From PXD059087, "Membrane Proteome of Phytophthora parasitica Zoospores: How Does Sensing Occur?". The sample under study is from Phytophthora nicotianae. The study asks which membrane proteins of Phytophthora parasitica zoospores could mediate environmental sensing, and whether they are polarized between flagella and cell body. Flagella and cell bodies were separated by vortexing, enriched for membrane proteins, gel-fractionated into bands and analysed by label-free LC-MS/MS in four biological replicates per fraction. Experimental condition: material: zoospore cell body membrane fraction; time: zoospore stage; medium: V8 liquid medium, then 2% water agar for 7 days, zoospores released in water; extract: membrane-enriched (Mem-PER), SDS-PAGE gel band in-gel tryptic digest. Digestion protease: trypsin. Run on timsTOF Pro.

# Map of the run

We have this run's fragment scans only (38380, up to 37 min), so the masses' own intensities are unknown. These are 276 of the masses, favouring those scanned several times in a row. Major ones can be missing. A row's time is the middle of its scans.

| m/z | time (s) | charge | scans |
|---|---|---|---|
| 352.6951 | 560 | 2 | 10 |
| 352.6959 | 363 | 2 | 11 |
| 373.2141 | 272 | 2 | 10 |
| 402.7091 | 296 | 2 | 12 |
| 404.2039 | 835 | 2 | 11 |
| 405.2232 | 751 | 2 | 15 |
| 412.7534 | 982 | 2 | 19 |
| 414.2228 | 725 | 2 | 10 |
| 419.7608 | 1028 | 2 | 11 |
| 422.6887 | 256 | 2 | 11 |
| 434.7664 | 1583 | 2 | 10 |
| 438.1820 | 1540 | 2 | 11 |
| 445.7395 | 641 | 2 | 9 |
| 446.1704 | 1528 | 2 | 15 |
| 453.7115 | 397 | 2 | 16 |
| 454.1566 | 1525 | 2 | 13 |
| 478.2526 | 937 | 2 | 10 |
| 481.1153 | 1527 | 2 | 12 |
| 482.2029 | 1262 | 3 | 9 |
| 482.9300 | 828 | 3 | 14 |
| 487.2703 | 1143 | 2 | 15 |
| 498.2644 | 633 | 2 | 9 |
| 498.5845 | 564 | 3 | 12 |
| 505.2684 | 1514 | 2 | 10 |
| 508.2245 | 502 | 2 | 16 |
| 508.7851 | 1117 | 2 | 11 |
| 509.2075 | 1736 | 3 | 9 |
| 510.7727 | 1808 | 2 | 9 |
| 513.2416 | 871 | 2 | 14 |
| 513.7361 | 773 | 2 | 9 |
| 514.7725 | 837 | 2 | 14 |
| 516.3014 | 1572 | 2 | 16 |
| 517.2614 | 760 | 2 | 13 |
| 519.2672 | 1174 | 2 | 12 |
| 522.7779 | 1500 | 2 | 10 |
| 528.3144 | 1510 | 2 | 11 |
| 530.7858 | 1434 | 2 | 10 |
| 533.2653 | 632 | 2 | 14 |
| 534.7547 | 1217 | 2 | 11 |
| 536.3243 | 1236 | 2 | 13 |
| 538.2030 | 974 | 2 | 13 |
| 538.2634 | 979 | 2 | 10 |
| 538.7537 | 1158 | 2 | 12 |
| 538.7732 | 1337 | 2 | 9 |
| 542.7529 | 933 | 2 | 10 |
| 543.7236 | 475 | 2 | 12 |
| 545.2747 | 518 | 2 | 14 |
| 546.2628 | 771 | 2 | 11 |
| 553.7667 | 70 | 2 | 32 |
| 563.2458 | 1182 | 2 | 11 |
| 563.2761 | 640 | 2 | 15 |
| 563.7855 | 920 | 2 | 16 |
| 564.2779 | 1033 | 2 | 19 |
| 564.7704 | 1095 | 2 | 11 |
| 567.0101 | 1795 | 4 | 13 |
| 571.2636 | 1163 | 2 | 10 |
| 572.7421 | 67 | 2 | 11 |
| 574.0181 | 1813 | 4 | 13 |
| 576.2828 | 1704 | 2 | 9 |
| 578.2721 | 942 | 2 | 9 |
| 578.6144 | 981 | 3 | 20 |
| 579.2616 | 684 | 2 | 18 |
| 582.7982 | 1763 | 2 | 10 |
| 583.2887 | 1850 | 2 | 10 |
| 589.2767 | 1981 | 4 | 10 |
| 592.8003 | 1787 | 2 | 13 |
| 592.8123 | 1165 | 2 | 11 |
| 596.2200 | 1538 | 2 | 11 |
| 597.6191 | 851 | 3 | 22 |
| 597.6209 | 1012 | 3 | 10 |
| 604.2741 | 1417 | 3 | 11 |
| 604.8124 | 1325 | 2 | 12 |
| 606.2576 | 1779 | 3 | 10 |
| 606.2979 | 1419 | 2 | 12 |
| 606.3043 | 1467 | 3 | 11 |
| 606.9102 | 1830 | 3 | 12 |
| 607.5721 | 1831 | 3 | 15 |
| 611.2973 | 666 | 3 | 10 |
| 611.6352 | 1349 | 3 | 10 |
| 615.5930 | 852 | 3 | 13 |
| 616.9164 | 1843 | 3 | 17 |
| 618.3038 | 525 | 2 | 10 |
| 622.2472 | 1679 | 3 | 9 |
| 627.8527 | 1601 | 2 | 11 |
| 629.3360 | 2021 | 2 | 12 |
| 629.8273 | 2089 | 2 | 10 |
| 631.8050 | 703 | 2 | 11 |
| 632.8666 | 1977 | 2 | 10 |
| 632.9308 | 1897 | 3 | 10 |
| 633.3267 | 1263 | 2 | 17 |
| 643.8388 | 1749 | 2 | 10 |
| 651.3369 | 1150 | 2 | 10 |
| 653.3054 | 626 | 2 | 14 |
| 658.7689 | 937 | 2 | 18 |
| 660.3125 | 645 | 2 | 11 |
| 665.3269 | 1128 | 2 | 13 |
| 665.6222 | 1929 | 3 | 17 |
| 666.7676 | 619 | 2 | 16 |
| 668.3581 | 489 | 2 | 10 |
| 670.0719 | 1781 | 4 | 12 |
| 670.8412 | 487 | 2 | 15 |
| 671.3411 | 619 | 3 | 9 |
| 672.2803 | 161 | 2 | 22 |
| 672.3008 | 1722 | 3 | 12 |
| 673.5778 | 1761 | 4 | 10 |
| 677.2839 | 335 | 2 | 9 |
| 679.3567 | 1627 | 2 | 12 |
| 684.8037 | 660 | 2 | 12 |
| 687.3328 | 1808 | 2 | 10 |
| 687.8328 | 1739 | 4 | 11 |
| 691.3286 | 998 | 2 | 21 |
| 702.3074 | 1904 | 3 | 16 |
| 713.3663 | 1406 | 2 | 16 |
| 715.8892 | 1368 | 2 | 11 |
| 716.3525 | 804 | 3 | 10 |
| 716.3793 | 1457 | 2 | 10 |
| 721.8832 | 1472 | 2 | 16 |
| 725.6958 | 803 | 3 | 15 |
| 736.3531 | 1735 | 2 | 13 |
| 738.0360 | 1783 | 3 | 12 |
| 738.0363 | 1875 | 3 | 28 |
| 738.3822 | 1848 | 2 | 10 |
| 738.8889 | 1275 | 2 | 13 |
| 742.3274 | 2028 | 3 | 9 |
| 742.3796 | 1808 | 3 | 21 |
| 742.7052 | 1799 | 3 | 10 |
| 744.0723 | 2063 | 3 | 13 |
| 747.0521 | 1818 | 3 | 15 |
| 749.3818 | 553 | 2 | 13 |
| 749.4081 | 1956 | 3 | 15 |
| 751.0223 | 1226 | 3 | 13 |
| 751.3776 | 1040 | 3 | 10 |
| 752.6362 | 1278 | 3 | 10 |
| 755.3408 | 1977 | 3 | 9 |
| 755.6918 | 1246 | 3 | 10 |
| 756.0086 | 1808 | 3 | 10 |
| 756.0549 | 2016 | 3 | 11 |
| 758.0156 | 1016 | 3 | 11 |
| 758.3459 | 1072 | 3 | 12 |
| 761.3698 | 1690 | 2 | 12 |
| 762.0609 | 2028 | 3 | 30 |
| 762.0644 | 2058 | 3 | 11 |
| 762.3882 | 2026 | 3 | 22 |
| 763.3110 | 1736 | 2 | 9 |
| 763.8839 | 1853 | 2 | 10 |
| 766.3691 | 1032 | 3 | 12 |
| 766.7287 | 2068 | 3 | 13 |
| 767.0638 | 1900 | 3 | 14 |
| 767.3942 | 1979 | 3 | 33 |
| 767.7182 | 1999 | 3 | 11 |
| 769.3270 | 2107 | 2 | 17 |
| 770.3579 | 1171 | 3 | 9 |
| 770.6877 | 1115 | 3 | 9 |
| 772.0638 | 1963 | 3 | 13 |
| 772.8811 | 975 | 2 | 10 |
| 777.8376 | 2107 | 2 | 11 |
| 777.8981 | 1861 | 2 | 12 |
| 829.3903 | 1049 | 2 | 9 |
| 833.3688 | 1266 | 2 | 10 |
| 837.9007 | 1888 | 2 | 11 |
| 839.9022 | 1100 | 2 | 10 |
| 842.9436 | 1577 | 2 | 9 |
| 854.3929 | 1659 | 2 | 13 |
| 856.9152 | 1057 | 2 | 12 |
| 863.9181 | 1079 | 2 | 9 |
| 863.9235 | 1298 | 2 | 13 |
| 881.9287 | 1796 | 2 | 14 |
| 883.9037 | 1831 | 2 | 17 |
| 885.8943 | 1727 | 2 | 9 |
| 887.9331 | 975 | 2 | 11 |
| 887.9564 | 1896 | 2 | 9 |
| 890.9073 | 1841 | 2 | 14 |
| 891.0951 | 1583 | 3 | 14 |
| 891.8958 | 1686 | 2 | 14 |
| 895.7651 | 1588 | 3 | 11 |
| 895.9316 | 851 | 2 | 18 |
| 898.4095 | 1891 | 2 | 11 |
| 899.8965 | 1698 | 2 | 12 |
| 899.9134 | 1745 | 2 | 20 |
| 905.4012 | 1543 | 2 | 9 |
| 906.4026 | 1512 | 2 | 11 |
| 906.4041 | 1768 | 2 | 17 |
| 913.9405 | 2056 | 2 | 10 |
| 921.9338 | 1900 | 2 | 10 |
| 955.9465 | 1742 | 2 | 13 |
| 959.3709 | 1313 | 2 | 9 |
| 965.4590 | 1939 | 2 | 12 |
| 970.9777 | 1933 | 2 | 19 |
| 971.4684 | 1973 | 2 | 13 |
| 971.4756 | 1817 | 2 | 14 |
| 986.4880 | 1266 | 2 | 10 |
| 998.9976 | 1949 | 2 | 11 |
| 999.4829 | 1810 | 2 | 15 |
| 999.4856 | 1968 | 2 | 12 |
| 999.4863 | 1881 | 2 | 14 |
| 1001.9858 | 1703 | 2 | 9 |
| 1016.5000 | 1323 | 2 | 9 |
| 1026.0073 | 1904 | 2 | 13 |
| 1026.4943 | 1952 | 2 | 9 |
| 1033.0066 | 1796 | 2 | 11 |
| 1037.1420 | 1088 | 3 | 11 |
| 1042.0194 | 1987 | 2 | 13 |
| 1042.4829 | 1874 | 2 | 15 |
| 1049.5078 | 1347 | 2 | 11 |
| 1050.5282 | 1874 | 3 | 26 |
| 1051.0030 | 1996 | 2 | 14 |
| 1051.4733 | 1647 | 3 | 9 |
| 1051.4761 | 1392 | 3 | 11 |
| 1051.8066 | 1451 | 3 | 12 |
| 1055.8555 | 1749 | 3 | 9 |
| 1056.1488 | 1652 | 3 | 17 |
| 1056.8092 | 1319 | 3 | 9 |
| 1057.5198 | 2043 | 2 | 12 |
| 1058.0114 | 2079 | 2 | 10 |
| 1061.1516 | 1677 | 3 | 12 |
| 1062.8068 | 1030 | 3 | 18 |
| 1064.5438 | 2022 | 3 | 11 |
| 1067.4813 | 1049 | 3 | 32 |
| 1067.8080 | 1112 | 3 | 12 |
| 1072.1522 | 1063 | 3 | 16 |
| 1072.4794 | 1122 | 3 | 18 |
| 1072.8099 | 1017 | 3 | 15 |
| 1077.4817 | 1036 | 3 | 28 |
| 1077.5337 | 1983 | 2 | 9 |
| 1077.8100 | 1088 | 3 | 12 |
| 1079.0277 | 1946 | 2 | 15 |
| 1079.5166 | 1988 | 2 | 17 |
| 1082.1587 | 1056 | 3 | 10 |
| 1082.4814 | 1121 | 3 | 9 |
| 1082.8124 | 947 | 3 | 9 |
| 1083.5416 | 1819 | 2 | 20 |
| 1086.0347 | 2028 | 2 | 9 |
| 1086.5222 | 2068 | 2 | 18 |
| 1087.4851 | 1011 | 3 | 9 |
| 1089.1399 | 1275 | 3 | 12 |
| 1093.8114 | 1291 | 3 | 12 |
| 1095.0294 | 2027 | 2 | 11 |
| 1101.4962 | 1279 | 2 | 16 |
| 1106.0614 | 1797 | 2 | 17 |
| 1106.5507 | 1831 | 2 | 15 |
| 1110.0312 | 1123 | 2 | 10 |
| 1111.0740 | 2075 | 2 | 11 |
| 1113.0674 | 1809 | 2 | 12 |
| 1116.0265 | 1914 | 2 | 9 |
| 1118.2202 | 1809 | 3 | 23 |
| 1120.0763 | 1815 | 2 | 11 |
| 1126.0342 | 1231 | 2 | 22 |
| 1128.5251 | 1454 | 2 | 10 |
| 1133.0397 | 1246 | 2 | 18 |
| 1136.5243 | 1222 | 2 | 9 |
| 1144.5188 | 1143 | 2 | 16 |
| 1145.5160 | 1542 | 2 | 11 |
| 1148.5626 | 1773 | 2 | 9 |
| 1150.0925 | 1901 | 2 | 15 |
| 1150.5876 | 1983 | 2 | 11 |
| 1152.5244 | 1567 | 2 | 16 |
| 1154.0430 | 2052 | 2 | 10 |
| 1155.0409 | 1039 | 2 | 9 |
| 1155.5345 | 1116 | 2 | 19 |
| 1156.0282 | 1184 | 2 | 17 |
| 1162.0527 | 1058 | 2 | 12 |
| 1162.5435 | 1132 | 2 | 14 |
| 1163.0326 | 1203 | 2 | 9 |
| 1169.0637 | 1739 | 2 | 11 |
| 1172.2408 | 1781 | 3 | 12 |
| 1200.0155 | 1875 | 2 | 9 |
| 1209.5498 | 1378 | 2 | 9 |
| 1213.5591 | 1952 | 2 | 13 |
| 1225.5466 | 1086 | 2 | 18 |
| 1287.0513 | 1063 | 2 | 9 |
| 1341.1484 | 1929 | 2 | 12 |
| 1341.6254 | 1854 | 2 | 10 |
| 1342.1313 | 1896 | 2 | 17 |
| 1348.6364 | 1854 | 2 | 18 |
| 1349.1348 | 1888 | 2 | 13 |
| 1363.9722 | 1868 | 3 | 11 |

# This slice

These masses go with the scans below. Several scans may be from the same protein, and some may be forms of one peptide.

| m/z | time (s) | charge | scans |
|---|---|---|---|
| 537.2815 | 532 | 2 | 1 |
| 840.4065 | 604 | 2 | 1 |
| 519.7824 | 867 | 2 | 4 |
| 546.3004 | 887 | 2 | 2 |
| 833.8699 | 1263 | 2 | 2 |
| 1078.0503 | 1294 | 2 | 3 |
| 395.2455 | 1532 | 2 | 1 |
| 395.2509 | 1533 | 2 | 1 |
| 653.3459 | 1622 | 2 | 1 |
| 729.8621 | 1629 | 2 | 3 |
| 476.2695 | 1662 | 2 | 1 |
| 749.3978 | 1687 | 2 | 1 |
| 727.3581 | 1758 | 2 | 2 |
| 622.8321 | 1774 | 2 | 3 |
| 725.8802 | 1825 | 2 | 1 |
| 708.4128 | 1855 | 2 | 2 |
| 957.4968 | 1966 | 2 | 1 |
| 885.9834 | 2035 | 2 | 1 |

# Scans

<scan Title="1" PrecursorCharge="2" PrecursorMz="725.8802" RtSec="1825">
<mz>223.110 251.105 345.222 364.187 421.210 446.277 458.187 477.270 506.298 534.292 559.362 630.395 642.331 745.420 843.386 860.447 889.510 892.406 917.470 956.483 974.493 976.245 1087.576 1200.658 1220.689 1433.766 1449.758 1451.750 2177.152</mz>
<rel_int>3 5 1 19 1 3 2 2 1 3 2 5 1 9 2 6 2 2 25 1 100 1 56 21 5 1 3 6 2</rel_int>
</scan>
Annotated peaks:
- 345.222: y3
- 446.277: y4
- 559.362: y5
- 630.395: y6
- 745.420: y7
- 860.447: y8
- 917.470: y9
- 974.493: y10
- 1087.576: y11
- 1200.658: y12
- 251.105: b2
- 364.187: b3
- 477.270: b4
- 534.292: b5
- 892.406: b9
- 956.483: y10-18
- 223.110: a2
- 506.298: a5
Peptide call: SYIIGGDDAITGIR (confidence 99%)

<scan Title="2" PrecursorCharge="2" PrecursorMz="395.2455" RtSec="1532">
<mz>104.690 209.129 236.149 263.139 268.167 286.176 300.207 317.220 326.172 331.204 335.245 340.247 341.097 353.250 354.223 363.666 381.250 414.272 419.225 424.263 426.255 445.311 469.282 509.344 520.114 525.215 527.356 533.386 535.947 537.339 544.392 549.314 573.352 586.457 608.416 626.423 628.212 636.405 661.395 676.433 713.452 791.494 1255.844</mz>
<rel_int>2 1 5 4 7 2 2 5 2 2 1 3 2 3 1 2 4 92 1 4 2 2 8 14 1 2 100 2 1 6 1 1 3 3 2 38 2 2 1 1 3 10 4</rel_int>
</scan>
Annotated peaks:
- 317.220: y3
- 414.272: y4
- 527.356: y5
- 626.423: y6
- 263.139: b2
- 268.167: internal IPG
- 381.250: internal IPGL
Peptide call: YVIPGLK (confidence 95%)

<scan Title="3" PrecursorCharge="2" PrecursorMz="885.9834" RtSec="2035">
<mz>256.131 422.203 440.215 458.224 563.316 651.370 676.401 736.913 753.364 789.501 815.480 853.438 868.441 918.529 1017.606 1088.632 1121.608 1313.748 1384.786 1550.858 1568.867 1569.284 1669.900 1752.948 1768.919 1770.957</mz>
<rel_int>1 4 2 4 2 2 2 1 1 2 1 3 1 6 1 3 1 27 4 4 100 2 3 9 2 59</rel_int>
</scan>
Annotated peaks:
- 563.316: y5
- 676.401: y6
- 918.529: y8
- 1017.606: y9
- 1088.632: y10
- 1313.748: y12
- 1384.786: y13
- 1568.867: y15
- 1669.900: y16
- 458.224: b5
- 853.438: b9
- 1550.858: y15-18
- 440.215: b5-18
- 1770.957: prec
- 256.131: internal PSA
Peptide call: TTPSAPQAVELLTLSSR (confidence 99%)

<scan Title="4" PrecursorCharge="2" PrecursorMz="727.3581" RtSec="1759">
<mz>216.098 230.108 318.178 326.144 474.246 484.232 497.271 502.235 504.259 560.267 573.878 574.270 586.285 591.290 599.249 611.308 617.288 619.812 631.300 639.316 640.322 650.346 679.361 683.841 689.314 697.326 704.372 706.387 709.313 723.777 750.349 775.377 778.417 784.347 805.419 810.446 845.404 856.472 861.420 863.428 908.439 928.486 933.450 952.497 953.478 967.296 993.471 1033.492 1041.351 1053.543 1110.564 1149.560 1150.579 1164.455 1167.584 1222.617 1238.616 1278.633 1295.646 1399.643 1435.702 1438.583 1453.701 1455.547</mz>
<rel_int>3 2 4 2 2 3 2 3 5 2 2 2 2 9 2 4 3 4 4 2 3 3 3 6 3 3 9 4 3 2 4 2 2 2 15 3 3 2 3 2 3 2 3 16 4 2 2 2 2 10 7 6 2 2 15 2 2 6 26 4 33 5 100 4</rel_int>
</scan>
Annotated peaks:
- 318.178: y4
- 504.259: y5
- 591.290: y6
- 704.372: y7
- 805.419: y8
- 952.497: y9
- 1053.543: y10
- 1110.564: y11
- 1167.584: y12
- 1238.616: y13
- 619.812: y13^2+
- 1295.646: y14
- 683.841: y15^2+
- 216.098: b3
- 502.235: b7
- 750.349: b9
- 863.428: b10
- 574.270: y6-17
- 1149.560: y12-18
- 611.308: y13-17^2+
- 1278.633: y14-17
- 639.316: y14-18^2+
- 326.144: b5-18
- 845.404: b10-18
- 1453.701: prec
Peptide call: SAGAGGTFTLSWGGGK (confidence 99%)

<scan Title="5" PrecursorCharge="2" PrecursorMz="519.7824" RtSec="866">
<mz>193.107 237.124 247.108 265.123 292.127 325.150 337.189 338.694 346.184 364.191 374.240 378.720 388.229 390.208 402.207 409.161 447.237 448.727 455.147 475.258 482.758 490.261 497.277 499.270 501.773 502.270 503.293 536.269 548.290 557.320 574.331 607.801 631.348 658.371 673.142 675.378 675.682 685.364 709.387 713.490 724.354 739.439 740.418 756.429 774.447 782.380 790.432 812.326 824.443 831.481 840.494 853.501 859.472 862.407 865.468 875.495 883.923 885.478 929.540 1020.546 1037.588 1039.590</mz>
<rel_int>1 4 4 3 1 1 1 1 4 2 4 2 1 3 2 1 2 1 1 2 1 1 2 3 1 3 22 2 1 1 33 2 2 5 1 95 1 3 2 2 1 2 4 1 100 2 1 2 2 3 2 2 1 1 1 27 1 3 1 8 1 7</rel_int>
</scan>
Annotated peaks:
- 390.208: y3
- 503.293: y4
- 574.331: y5
- 675.378: y6
- 774.447: y7
- 875.495: y8
- 364.191: b3
- 536.269: b5
- 756.429: y7-18
- 378.720: y7-18^2+
- 247.108: b2-18
- 631.348: b6-18
- 237.124: a2
Peptide call: YTVTAINTR (confidence 99%)

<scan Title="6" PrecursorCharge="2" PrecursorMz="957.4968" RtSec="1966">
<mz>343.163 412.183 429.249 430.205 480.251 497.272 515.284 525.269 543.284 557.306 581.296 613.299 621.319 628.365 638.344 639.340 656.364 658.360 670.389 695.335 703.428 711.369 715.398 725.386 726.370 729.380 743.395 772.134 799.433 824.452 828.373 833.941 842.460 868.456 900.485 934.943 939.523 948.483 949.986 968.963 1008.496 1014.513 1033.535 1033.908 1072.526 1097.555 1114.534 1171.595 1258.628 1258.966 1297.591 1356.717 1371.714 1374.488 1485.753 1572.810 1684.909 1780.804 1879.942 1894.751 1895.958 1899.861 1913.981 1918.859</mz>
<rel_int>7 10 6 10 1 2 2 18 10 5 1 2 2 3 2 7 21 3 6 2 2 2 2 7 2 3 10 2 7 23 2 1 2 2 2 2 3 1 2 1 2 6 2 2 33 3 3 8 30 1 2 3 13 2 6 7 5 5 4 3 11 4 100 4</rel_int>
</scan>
Annotated peaks:
- 429.249: y5
- 557.306: y6
- 670.389: y7
- 799.433: y8
- 900.485: y9
- 1072.526: y11
- 1171.595: y12
- 1258.628: y13
- 1371.714: y14
- 1684.909: y17
- 343.163: b3
- 543.284: b5
- 656.364: b6
- 743.395: b7
- 842.460: b8
- 1014.513: b10
- 1485.753: b14
- 412.183: b4-18
- 525.269: b5-18
- 638.344: b6-18
- 639.340: b6-17
- 725.386: b7-18
- 726.370: b7-17
- 824.452: b8-18
- 1097.555: b11-18
- 515.284: a5
- 628.365: a6
- 715.398: a7
- 948.483: prec-18^2+
- 1913.981: prec
Peptide call: NDISLLSVDGTELQGPGAK (confidence 99%)

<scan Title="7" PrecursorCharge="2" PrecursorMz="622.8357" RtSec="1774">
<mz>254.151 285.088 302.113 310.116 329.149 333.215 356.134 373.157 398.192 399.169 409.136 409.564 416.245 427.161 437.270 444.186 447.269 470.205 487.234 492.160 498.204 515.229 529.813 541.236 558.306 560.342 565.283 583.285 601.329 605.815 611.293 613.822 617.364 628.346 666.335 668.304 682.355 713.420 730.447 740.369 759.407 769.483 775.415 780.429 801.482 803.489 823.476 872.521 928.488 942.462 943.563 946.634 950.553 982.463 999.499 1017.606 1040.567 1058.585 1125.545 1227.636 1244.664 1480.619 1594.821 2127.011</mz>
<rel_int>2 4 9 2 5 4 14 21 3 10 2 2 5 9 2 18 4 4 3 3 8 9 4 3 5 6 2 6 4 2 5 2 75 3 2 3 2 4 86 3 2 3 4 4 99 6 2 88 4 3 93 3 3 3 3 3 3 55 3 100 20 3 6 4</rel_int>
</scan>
Annotated peaks:
- 333.215: y3
- 560.342: y5
- 617.364: y6
- 730.447: y7
- 801.482: y8
- 872.521: y9
- 943.563: y10
- 1058.585: y11
- 302.113: b2
- 373.157: b3
- 444.186: b4
- 515.229: b5
- 999.499: b10
- 713.420: y7-17
- 1040.567: y11-18
- 982.463: b10-17
- 487.234: a5
- 613.822: prec-18^2+
- 1244.664: prec
- 329.149: internal DAAA
Peptide call: WDAAAIGLNSVK (confidence 99%)

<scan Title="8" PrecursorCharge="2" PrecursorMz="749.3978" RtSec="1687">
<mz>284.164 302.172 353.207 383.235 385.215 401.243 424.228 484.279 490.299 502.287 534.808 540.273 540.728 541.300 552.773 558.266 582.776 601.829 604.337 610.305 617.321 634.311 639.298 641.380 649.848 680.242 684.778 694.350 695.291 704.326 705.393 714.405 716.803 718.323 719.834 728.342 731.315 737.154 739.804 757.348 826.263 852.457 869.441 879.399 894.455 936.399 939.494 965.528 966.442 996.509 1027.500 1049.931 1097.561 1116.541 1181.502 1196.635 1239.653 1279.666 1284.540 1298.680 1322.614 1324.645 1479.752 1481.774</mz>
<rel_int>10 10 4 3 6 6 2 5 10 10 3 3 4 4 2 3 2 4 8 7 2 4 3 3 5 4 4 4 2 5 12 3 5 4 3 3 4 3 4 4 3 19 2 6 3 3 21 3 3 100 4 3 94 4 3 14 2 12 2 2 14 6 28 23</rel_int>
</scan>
Annotated peaks:
- 490.299: y4
- 604.337: y5
- 705.393: y6
- 852.457: y7
- 939.494: y8
- 996.509: y9
- 1097.561: y10
- 1196.635: y11
- 302.172: b3
- 401.243: b4
- 502.287: b5
- 894.455: b9
- 540.273: y10-18^2+
- 1279.666: y12-18
- 284.164: b3-18
- 383.235: b4-18
- 484.279: b5-18
- 541.300: b6-18
Peptide call: SLTVTGSFTNTITR (confidence 99%)

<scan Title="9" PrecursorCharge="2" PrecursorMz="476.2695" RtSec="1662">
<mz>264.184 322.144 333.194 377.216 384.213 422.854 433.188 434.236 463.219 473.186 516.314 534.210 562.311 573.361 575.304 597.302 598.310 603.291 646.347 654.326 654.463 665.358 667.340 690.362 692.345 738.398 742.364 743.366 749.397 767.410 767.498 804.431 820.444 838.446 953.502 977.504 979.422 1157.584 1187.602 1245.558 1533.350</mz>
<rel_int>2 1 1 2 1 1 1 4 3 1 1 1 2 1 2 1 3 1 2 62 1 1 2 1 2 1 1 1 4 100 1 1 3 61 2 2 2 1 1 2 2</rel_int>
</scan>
Annotated peaks:
- 333.194: y2
- 434.236: y3
- 597.302: y4
- 654.326: y5
- 767.410: y6
- 384.213: y6^2+
- 838.446: y7
- 749.397: y6-18
- 820.444: y7-18
Peptide call: LALGYTWK (confidence 99%)

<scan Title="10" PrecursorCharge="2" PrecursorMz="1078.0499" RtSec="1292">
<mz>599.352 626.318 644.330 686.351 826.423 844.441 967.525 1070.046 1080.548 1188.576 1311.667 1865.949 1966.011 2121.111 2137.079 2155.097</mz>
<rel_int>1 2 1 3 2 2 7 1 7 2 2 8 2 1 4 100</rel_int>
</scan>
Annotated peaks:
- 599.352: y5
- 967.525: y9
- 1311.667: y12
- 1865.949: y18
- 644.330: b7
- 844.441: b9
- 1188.576: b12
- 626.318: b7-18
- 826.423: b9-18
- 2155.097: prec
Peptide call: STTPASVTVTDQPPSSPQNLK (confidence 90%)

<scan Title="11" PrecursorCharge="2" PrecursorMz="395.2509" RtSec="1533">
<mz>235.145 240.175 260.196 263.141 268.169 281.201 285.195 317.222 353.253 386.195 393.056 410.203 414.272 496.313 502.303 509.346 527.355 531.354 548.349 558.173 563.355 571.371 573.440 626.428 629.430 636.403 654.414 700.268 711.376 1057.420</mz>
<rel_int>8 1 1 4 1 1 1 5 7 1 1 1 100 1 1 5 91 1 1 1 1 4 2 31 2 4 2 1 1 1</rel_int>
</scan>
Same precursor as scan 2 and at about the same time. Shared peaks include that scan's b2, y3, y4, y5 and y6.
Annotated peaks:
- 260.196: y2
- 317.222: y3
- 414.272: y4
- 527.355: y5
- 626.428: y6
- 263.141: b2
- 235.145: a2
- 268.169: internal IPG
Peptide call: YVIPGLK (confidence 99%)

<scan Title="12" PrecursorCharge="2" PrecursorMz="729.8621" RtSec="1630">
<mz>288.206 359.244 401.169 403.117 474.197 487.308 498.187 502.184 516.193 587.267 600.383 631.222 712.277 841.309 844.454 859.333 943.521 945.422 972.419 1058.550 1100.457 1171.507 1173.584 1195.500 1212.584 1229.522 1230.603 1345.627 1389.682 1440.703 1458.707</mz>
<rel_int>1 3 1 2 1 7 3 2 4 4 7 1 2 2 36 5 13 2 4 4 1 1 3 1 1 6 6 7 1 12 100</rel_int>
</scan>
Annotated peaks:
- 288.206: y2
- 359.244: y3
- 487.308: y4
- 600.383: y5
- 844.454: y7
- 943.521: y8
- 1058.550: y9
- 1173.584: y10
- 1230.603: y11
- 1345.627: y12
- 401.169: b4
- 516.193: b5
- 859.333: b8
- 972.419: b9
- 1100.457: b10
- 1171.507: b11
- 1212.584: y11-18
- 498.187: b5-18
- 712.277: b7-18
- 841.309: b8-18
- 1458.707: prec
Peptide call: LDGDDVDEIQAIR (confidence 99%)

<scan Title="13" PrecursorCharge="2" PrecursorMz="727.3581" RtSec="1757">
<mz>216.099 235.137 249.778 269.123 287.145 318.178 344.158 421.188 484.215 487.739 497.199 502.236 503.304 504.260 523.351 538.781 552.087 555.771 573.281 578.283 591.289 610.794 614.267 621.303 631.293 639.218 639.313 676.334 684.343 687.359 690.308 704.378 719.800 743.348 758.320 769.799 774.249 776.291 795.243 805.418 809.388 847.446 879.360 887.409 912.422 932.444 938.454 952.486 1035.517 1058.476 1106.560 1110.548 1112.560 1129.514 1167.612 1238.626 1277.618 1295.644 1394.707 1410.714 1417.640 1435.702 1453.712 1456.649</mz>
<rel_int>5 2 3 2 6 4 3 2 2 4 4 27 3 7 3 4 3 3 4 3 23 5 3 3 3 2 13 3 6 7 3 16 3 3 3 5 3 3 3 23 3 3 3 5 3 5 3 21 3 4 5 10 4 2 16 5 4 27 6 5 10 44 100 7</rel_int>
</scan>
Same precursor as scan 4 and at about the same time. Recurring here: scan 4's y5, y6, y7, y8, y9, y11, y13 and y14.
Annotated peaks:
- 318.178: y4
- 504.260: y5
- 591.289: y6
- 704.378: y7
- 805.418: y8
- 952.486: y9
- 1110.548: y11
- 1238.626: y13
- 1295.644: y14
- 216.099: b3
- 344.158: b5
- 573.281: y6-18
- 687.359: y7-17
- 1035.517: y10-18
- 1277.618: y14-18
- 639.313: y14-18^2+
- 269.123: b4-18
- 484.215: b7-18
- 631.293: b8-18
- 932.444: b11-18
- 1453.712: prec
Peptide call: SAGAGGTFTLSWGGGK (confidence 99%)

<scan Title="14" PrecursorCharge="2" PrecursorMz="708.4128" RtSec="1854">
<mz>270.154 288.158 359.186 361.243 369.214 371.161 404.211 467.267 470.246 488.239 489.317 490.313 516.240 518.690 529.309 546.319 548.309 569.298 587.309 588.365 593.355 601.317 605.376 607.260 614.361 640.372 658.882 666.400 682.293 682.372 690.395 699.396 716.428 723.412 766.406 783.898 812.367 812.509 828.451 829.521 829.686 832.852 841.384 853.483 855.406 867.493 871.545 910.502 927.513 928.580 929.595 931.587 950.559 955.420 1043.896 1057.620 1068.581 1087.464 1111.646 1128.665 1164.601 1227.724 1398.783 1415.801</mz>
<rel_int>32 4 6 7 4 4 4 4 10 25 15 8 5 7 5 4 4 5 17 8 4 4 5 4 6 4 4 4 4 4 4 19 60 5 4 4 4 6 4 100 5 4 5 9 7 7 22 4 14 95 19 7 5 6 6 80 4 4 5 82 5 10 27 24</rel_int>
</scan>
Annotated peaks:
- 361.243: y3
- 588.365: y5
- 716.428: y6
- 829.521: y7
- 928.580: y8
- 1057.620: y9
- 529.309: y9^2+
- 1128.665: y10
- 1227.724: y11
- 614.361: y11^2+
- 288.158: b3
- 359.186: b4
- 488.239: b5
- 587.309: b6
- 828.451: b8
- 927.513: b9
- 1111.646: y10-17
- 569.298: b6-18
- 682.372: b7-18
- 910.502: b9-17
- 699.396: prec-18^2+
- 1415.801: prec
Peptide call: TSVAEVLQVQTLK (confidence 99%)

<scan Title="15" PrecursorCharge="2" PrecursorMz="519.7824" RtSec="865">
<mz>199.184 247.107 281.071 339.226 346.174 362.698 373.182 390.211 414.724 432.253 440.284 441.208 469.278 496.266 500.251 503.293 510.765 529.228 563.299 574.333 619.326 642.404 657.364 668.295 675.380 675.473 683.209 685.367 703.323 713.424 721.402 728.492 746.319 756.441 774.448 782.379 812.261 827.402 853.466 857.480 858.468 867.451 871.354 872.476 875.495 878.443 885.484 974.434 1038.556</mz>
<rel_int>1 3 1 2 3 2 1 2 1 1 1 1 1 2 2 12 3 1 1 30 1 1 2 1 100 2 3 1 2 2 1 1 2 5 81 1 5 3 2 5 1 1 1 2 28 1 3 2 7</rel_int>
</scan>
The same precursor as scan 5 and at about the same time. Recurring here: that scan's y3, y4, y5, y6, y7 and y8.
Annotated peaks:
- 390.211: y3
- 503.293: y4
- 574.333: y5
- 675.380: y6
- 774.448: y7
- 875.495: y8
- 373.182: y3-17
- 657.364: y6-18
- 756.441: y7-18
- 857.480: y8-18
- 858.468: y8-17
- 247.107: b2-18
- 346.174: b3-18
- 1038.556: prec
Peptide call: YTVTAINTR (confidence 99%)

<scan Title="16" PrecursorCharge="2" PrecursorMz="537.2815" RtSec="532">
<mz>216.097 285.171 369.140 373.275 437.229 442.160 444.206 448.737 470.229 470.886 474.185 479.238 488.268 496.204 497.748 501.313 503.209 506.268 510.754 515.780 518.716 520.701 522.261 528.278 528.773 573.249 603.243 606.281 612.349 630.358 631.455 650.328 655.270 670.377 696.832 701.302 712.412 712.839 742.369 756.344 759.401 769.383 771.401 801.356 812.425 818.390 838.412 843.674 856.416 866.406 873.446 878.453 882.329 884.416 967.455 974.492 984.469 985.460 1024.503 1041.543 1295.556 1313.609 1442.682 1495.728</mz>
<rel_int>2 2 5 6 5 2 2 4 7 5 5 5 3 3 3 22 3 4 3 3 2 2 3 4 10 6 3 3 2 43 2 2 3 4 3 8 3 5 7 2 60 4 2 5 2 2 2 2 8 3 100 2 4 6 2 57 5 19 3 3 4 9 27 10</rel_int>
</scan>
Annotated peaks:
- 501.313: y4
- 630.358: y5
- 759.401: y6
- 873.446: y7
- 437.229: y7^2+
- 974.492: y8
- 444.206: b4
- 573.249: b5
- 701.302: b6
- 612.349: y5-18
- 742.369: y6-17
- 856.416: y7-17
- 479.238: y8-17^2+
- 528.278: prec-18^2+
- 528.773: prec-17^2+
- 216.097: internal TN
- 474.185: internal TNEE
Peptide call: VTNEEQVVR (confidence 99%)

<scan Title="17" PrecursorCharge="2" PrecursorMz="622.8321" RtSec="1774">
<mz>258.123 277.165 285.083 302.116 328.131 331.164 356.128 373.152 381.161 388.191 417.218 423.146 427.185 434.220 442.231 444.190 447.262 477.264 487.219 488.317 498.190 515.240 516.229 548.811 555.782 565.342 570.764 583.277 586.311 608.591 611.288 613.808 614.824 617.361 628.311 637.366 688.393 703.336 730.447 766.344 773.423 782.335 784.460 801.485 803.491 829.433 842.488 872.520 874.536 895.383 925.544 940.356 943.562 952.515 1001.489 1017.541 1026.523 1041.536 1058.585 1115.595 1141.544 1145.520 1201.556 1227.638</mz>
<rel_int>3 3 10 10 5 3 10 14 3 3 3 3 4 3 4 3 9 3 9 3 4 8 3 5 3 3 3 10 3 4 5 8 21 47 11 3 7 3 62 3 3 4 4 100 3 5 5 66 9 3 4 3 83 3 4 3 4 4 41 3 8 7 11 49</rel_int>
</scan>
Same precursor as scan 7 and at about the same time. The peaks in common include scan 7's b3, b4, y6, y7, y8, y9, y10 and y11.
Annotated peaks:
- 447.262: y4
- 617.361: y6
- 730.447: y7
- 801.485: y8
- 872.520: y9
- 943.562: y10
- 1058.585: y11
- 302.116: b2
- 373.152: b3
- 444.190: b4
- 628.311: b6
- 784.460: y8-17
- 925.544: y10-18
Peptide call: WDAAAIGLNSVK (confidence 99%)

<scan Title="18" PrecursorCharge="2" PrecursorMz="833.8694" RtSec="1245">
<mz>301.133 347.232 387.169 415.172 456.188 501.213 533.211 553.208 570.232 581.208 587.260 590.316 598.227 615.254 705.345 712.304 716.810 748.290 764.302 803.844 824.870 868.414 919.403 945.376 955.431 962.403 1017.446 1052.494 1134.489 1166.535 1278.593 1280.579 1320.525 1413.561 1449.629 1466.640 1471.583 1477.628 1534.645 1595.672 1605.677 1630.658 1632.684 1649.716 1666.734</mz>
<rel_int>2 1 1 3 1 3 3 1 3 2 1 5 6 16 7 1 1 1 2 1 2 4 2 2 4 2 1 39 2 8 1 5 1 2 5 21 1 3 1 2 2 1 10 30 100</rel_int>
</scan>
Annotated peaks:
- 347.232: y3
- 590.316: y6
- 705.345: y7
- 868.414: y8
- 955.431: y9
- 1052.494: y10
- 1166.535: y11
- 1280.579: y12
- 1466.640: y13
- 1595.672: y14
- 387.169: b3
- 501.213: b4
- 615.254: b5
- 712.304: b6
- 962.403: b8
- 1320.525: b12
- 1449.629: y13-17
- 598.227: b5-17
- 945.376: b8-17
- 587.260: a5
- 824.870: prec-18^2+
- 1666.734: prec
- 301.133: internal WN
- 415.172: internal WNN
Peptide call: AEWNNPSYDGGESLK (confidence 99%)

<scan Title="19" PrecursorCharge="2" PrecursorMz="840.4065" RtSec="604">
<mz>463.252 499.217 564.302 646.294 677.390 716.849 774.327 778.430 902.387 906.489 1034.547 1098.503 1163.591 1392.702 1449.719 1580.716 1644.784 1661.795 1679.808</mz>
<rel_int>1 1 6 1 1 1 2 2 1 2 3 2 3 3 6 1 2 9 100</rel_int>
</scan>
Annotated peaks:
- 463.252: y5
- 564.302: y6
- 677.390: y7
- 778.430: y8
- 906.489: y9
- 1034.547: y10
- 1163.591: y11
- 1392.702: y13
- 1449.719: y14
- 774.327: b7
- 902.387: b8
- 716.849: y14-17^2+
- 499.217: b5-18
- 1098.503: b10-18
- 1679.808: prec
Peptide call: TEGTQEQQTITTSAGK (confidence 99%)

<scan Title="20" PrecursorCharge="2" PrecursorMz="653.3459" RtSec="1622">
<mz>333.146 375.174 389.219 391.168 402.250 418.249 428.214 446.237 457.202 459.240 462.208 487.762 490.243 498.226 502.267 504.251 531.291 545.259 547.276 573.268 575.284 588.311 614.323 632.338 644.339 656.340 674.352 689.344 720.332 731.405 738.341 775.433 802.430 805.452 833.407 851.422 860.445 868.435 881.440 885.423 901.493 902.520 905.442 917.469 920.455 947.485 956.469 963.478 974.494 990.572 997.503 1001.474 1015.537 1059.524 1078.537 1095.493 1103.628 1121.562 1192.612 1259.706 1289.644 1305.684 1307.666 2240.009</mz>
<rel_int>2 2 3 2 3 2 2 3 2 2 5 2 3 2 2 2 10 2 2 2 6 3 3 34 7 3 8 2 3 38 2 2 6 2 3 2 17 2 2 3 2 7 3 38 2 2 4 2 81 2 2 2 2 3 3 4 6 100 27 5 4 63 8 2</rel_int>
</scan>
Annotated peaks:
- 402.250: y3
- 531.291: y4
- 632.338: y5
- 731.405: y6
- 860.445: y7
- 917.469: y8
- 459.240: y8^2+
- 974.494: y9
- 1121.562: y10
- 1192.612: y11
- 389.219: b4
- 446.237: b5
- 575.284: b6
- 674.352: b7
- 614.323: y5-18
- 656.340: b7-18
- 418.249: a5
- 644.339: prec-18^2+
- 1305.684: prec
Peptide call: LAFGGEVTENIR (confidence 99%)

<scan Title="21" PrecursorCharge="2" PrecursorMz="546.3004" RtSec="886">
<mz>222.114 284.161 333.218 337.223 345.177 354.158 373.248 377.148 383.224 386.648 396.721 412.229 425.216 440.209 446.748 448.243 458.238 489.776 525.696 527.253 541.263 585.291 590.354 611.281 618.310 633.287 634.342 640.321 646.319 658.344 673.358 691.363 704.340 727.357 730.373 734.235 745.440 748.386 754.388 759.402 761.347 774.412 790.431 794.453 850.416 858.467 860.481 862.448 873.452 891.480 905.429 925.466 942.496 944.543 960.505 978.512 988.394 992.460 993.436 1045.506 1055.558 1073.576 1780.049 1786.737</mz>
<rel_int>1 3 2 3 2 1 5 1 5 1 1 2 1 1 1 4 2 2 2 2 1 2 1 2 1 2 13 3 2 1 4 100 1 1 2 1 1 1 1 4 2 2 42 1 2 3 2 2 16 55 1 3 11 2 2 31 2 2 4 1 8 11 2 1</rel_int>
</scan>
Annotated peaks:
- 333.218: y3
- 448.243: y4
- 634.342: y6
- 691.363: y7
- 790.431: y8
- 891.480: y9
- 978.512: y10
- 858.467: b9
- 673.358: y7-18
- 960.505: y10-18
- 284.161: b3-18
- 345.177: internal STVG
Peptide call: LSTVGSVDVSK (confidence 99%)

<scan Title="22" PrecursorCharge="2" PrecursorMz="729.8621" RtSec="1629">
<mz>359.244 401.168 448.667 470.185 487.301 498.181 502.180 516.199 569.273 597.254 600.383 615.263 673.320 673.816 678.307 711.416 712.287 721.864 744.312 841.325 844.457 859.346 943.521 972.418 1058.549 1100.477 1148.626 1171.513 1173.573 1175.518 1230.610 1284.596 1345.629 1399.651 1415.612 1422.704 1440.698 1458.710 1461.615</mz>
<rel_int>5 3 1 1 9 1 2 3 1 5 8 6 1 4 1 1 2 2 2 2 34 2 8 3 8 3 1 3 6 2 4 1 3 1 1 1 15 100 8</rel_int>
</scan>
The same precursor as scan 12 and at about the same time. Recurring here: scan 12's y4, y5, y7, y8, y9, y10, y11 and y12.
Annotated peaks:
- 359.244: y3
- 487.301: y4
- 600.383: y5
- 844.457: y7
- 943.521: y8
- 1058.549: y9
- 1173.573: y10
- 1230.610: y11
- 1345.629: y12
- 673.320: y12^2+
- 401.168: b4
- 516.199: b5
- 615.263: b6
- 859.346: b8
- 972.418: b9
- 1100.477: b10
- 1171.513: b11
- 1284.596: b12
- 711.416: y6-18
- 498.181: b5-18
- 597.254: b6-18
- 712.287: b7-18
- 841.325: b8-18
- 1458.710: prec
Peptide call: LDGDDVDEIQAIR (confidence 99%)

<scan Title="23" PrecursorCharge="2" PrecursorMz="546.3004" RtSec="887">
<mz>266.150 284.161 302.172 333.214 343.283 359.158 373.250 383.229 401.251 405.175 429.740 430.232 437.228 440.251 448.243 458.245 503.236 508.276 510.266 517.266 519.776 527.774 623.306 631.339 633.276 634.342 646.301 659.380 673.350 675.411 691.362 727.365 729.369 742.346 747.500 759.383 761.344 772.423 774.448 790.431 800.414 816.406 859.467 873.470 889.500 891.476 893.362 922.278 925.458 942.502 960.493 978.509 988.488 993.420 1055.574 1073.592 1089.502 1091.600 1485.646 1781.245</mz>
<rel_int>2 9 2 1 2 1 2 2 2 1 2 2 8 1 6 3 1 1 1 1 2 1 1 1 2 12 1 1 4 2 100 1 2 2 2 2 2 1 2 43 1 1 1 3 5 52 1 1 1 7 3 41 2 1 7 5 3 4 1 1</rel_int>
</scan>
Same precursor as scan 21 and at about the same time. Shared peaks include that scan's y3, y4, y6, y7, y8, y9 and y10.
Annotated peaks:
- 333.214: y3
- 448.243: y4
- 634.342: y6
- 691.362: y7
- 790.431: y8
- 891.476: y9
- 978.509: y10
- 302.172: b3
- 759.383: b8
- 430.232: y4-18
- 673.350: y7-18
- 772.423: y8-18
- 873.470: y9-18
- 960.493: y10-18
- 284.161: b3-18
- 383.229: b4-18
- 440.251: b5-18
- 1091.600: prec
- 359.158: internal GSVD
Peptide call: LSTVGSVDVSK (confidence 99%)

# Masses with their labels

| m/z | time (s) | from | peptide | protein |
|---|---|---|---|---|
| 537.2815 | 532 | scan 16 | VTNEEQVVR | Titin (A0A0W8D4M7) |
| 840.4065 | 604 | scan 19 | TEGTQEQQTITTSAGK | Titin (A0A0W8D4M7) |
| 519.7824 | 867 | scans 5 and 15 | YTVTAINTR | Titin (A0A0W8D4M7) |
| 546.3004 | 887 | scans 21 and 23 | LSTVGSVDVSK | Titin (A0A0W8D4M7) |
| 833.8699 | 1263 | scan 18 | AEWNNPSYDGGESLK | Titin (A0A0W8D4M7) |
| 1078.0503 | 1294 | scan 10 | STTPASVTVTDQPPSSPQNLK | Titin (A0A0W8D4M7) |
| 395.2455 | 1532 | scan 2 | YVIPGLK | Titin (A0A0W8D4M7) |
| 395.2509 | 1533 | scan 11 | YVIPGLK | Titin (A0A0W8D4M7) |
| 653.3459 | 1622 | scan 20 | LAFGGEVTENIR | Titin (A0A0W8D4M7) |
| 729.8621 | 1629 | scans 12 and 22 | LDGDDVDEIQAIR | Titin (A0A0W8D4M7) |
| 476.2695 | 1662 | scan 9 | LALGYTWK | Titin (A0A0W8D4M7) |
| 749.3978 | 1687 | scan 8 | SLTVTGSFTNTITR | Titin (A0A0W8D4M7) |
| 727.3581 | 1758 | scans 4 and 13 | SAGAGGTFTLSWGGGK | Titin (A0A0W8D4M7) |
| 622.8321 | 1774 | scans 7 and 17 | WDAAAIGLNSVK | Titin (A0A0W8D4M7) |
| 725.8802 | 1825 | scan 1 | SYIIGGDDAITGIR | a variant or close relative of Titin (A0A0W8D4M7) |
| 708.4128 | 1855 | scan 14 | TSVAEVLQVQTLK | Titin (A0A0W8D4M7) |
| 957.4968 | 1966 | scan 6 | NDISLLSVDGTELQGPGAK | Titin (A0A0W8D4M7) |
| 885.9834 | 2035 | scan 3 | TTPSAPQAVELLTLSSR | Titin (A0A0W8D4M7) |

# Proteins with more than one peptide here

- Scans 1, 2, 3, 4, 5, 6, 7, 8, 9, 10, 11, 12, 13, 14, 15, 16, 17, 18, 19, 20, 21, 22 and 23: 17 peptides of Titin (AM587_10015213, A0A0W8D4M7) or of its close relatives.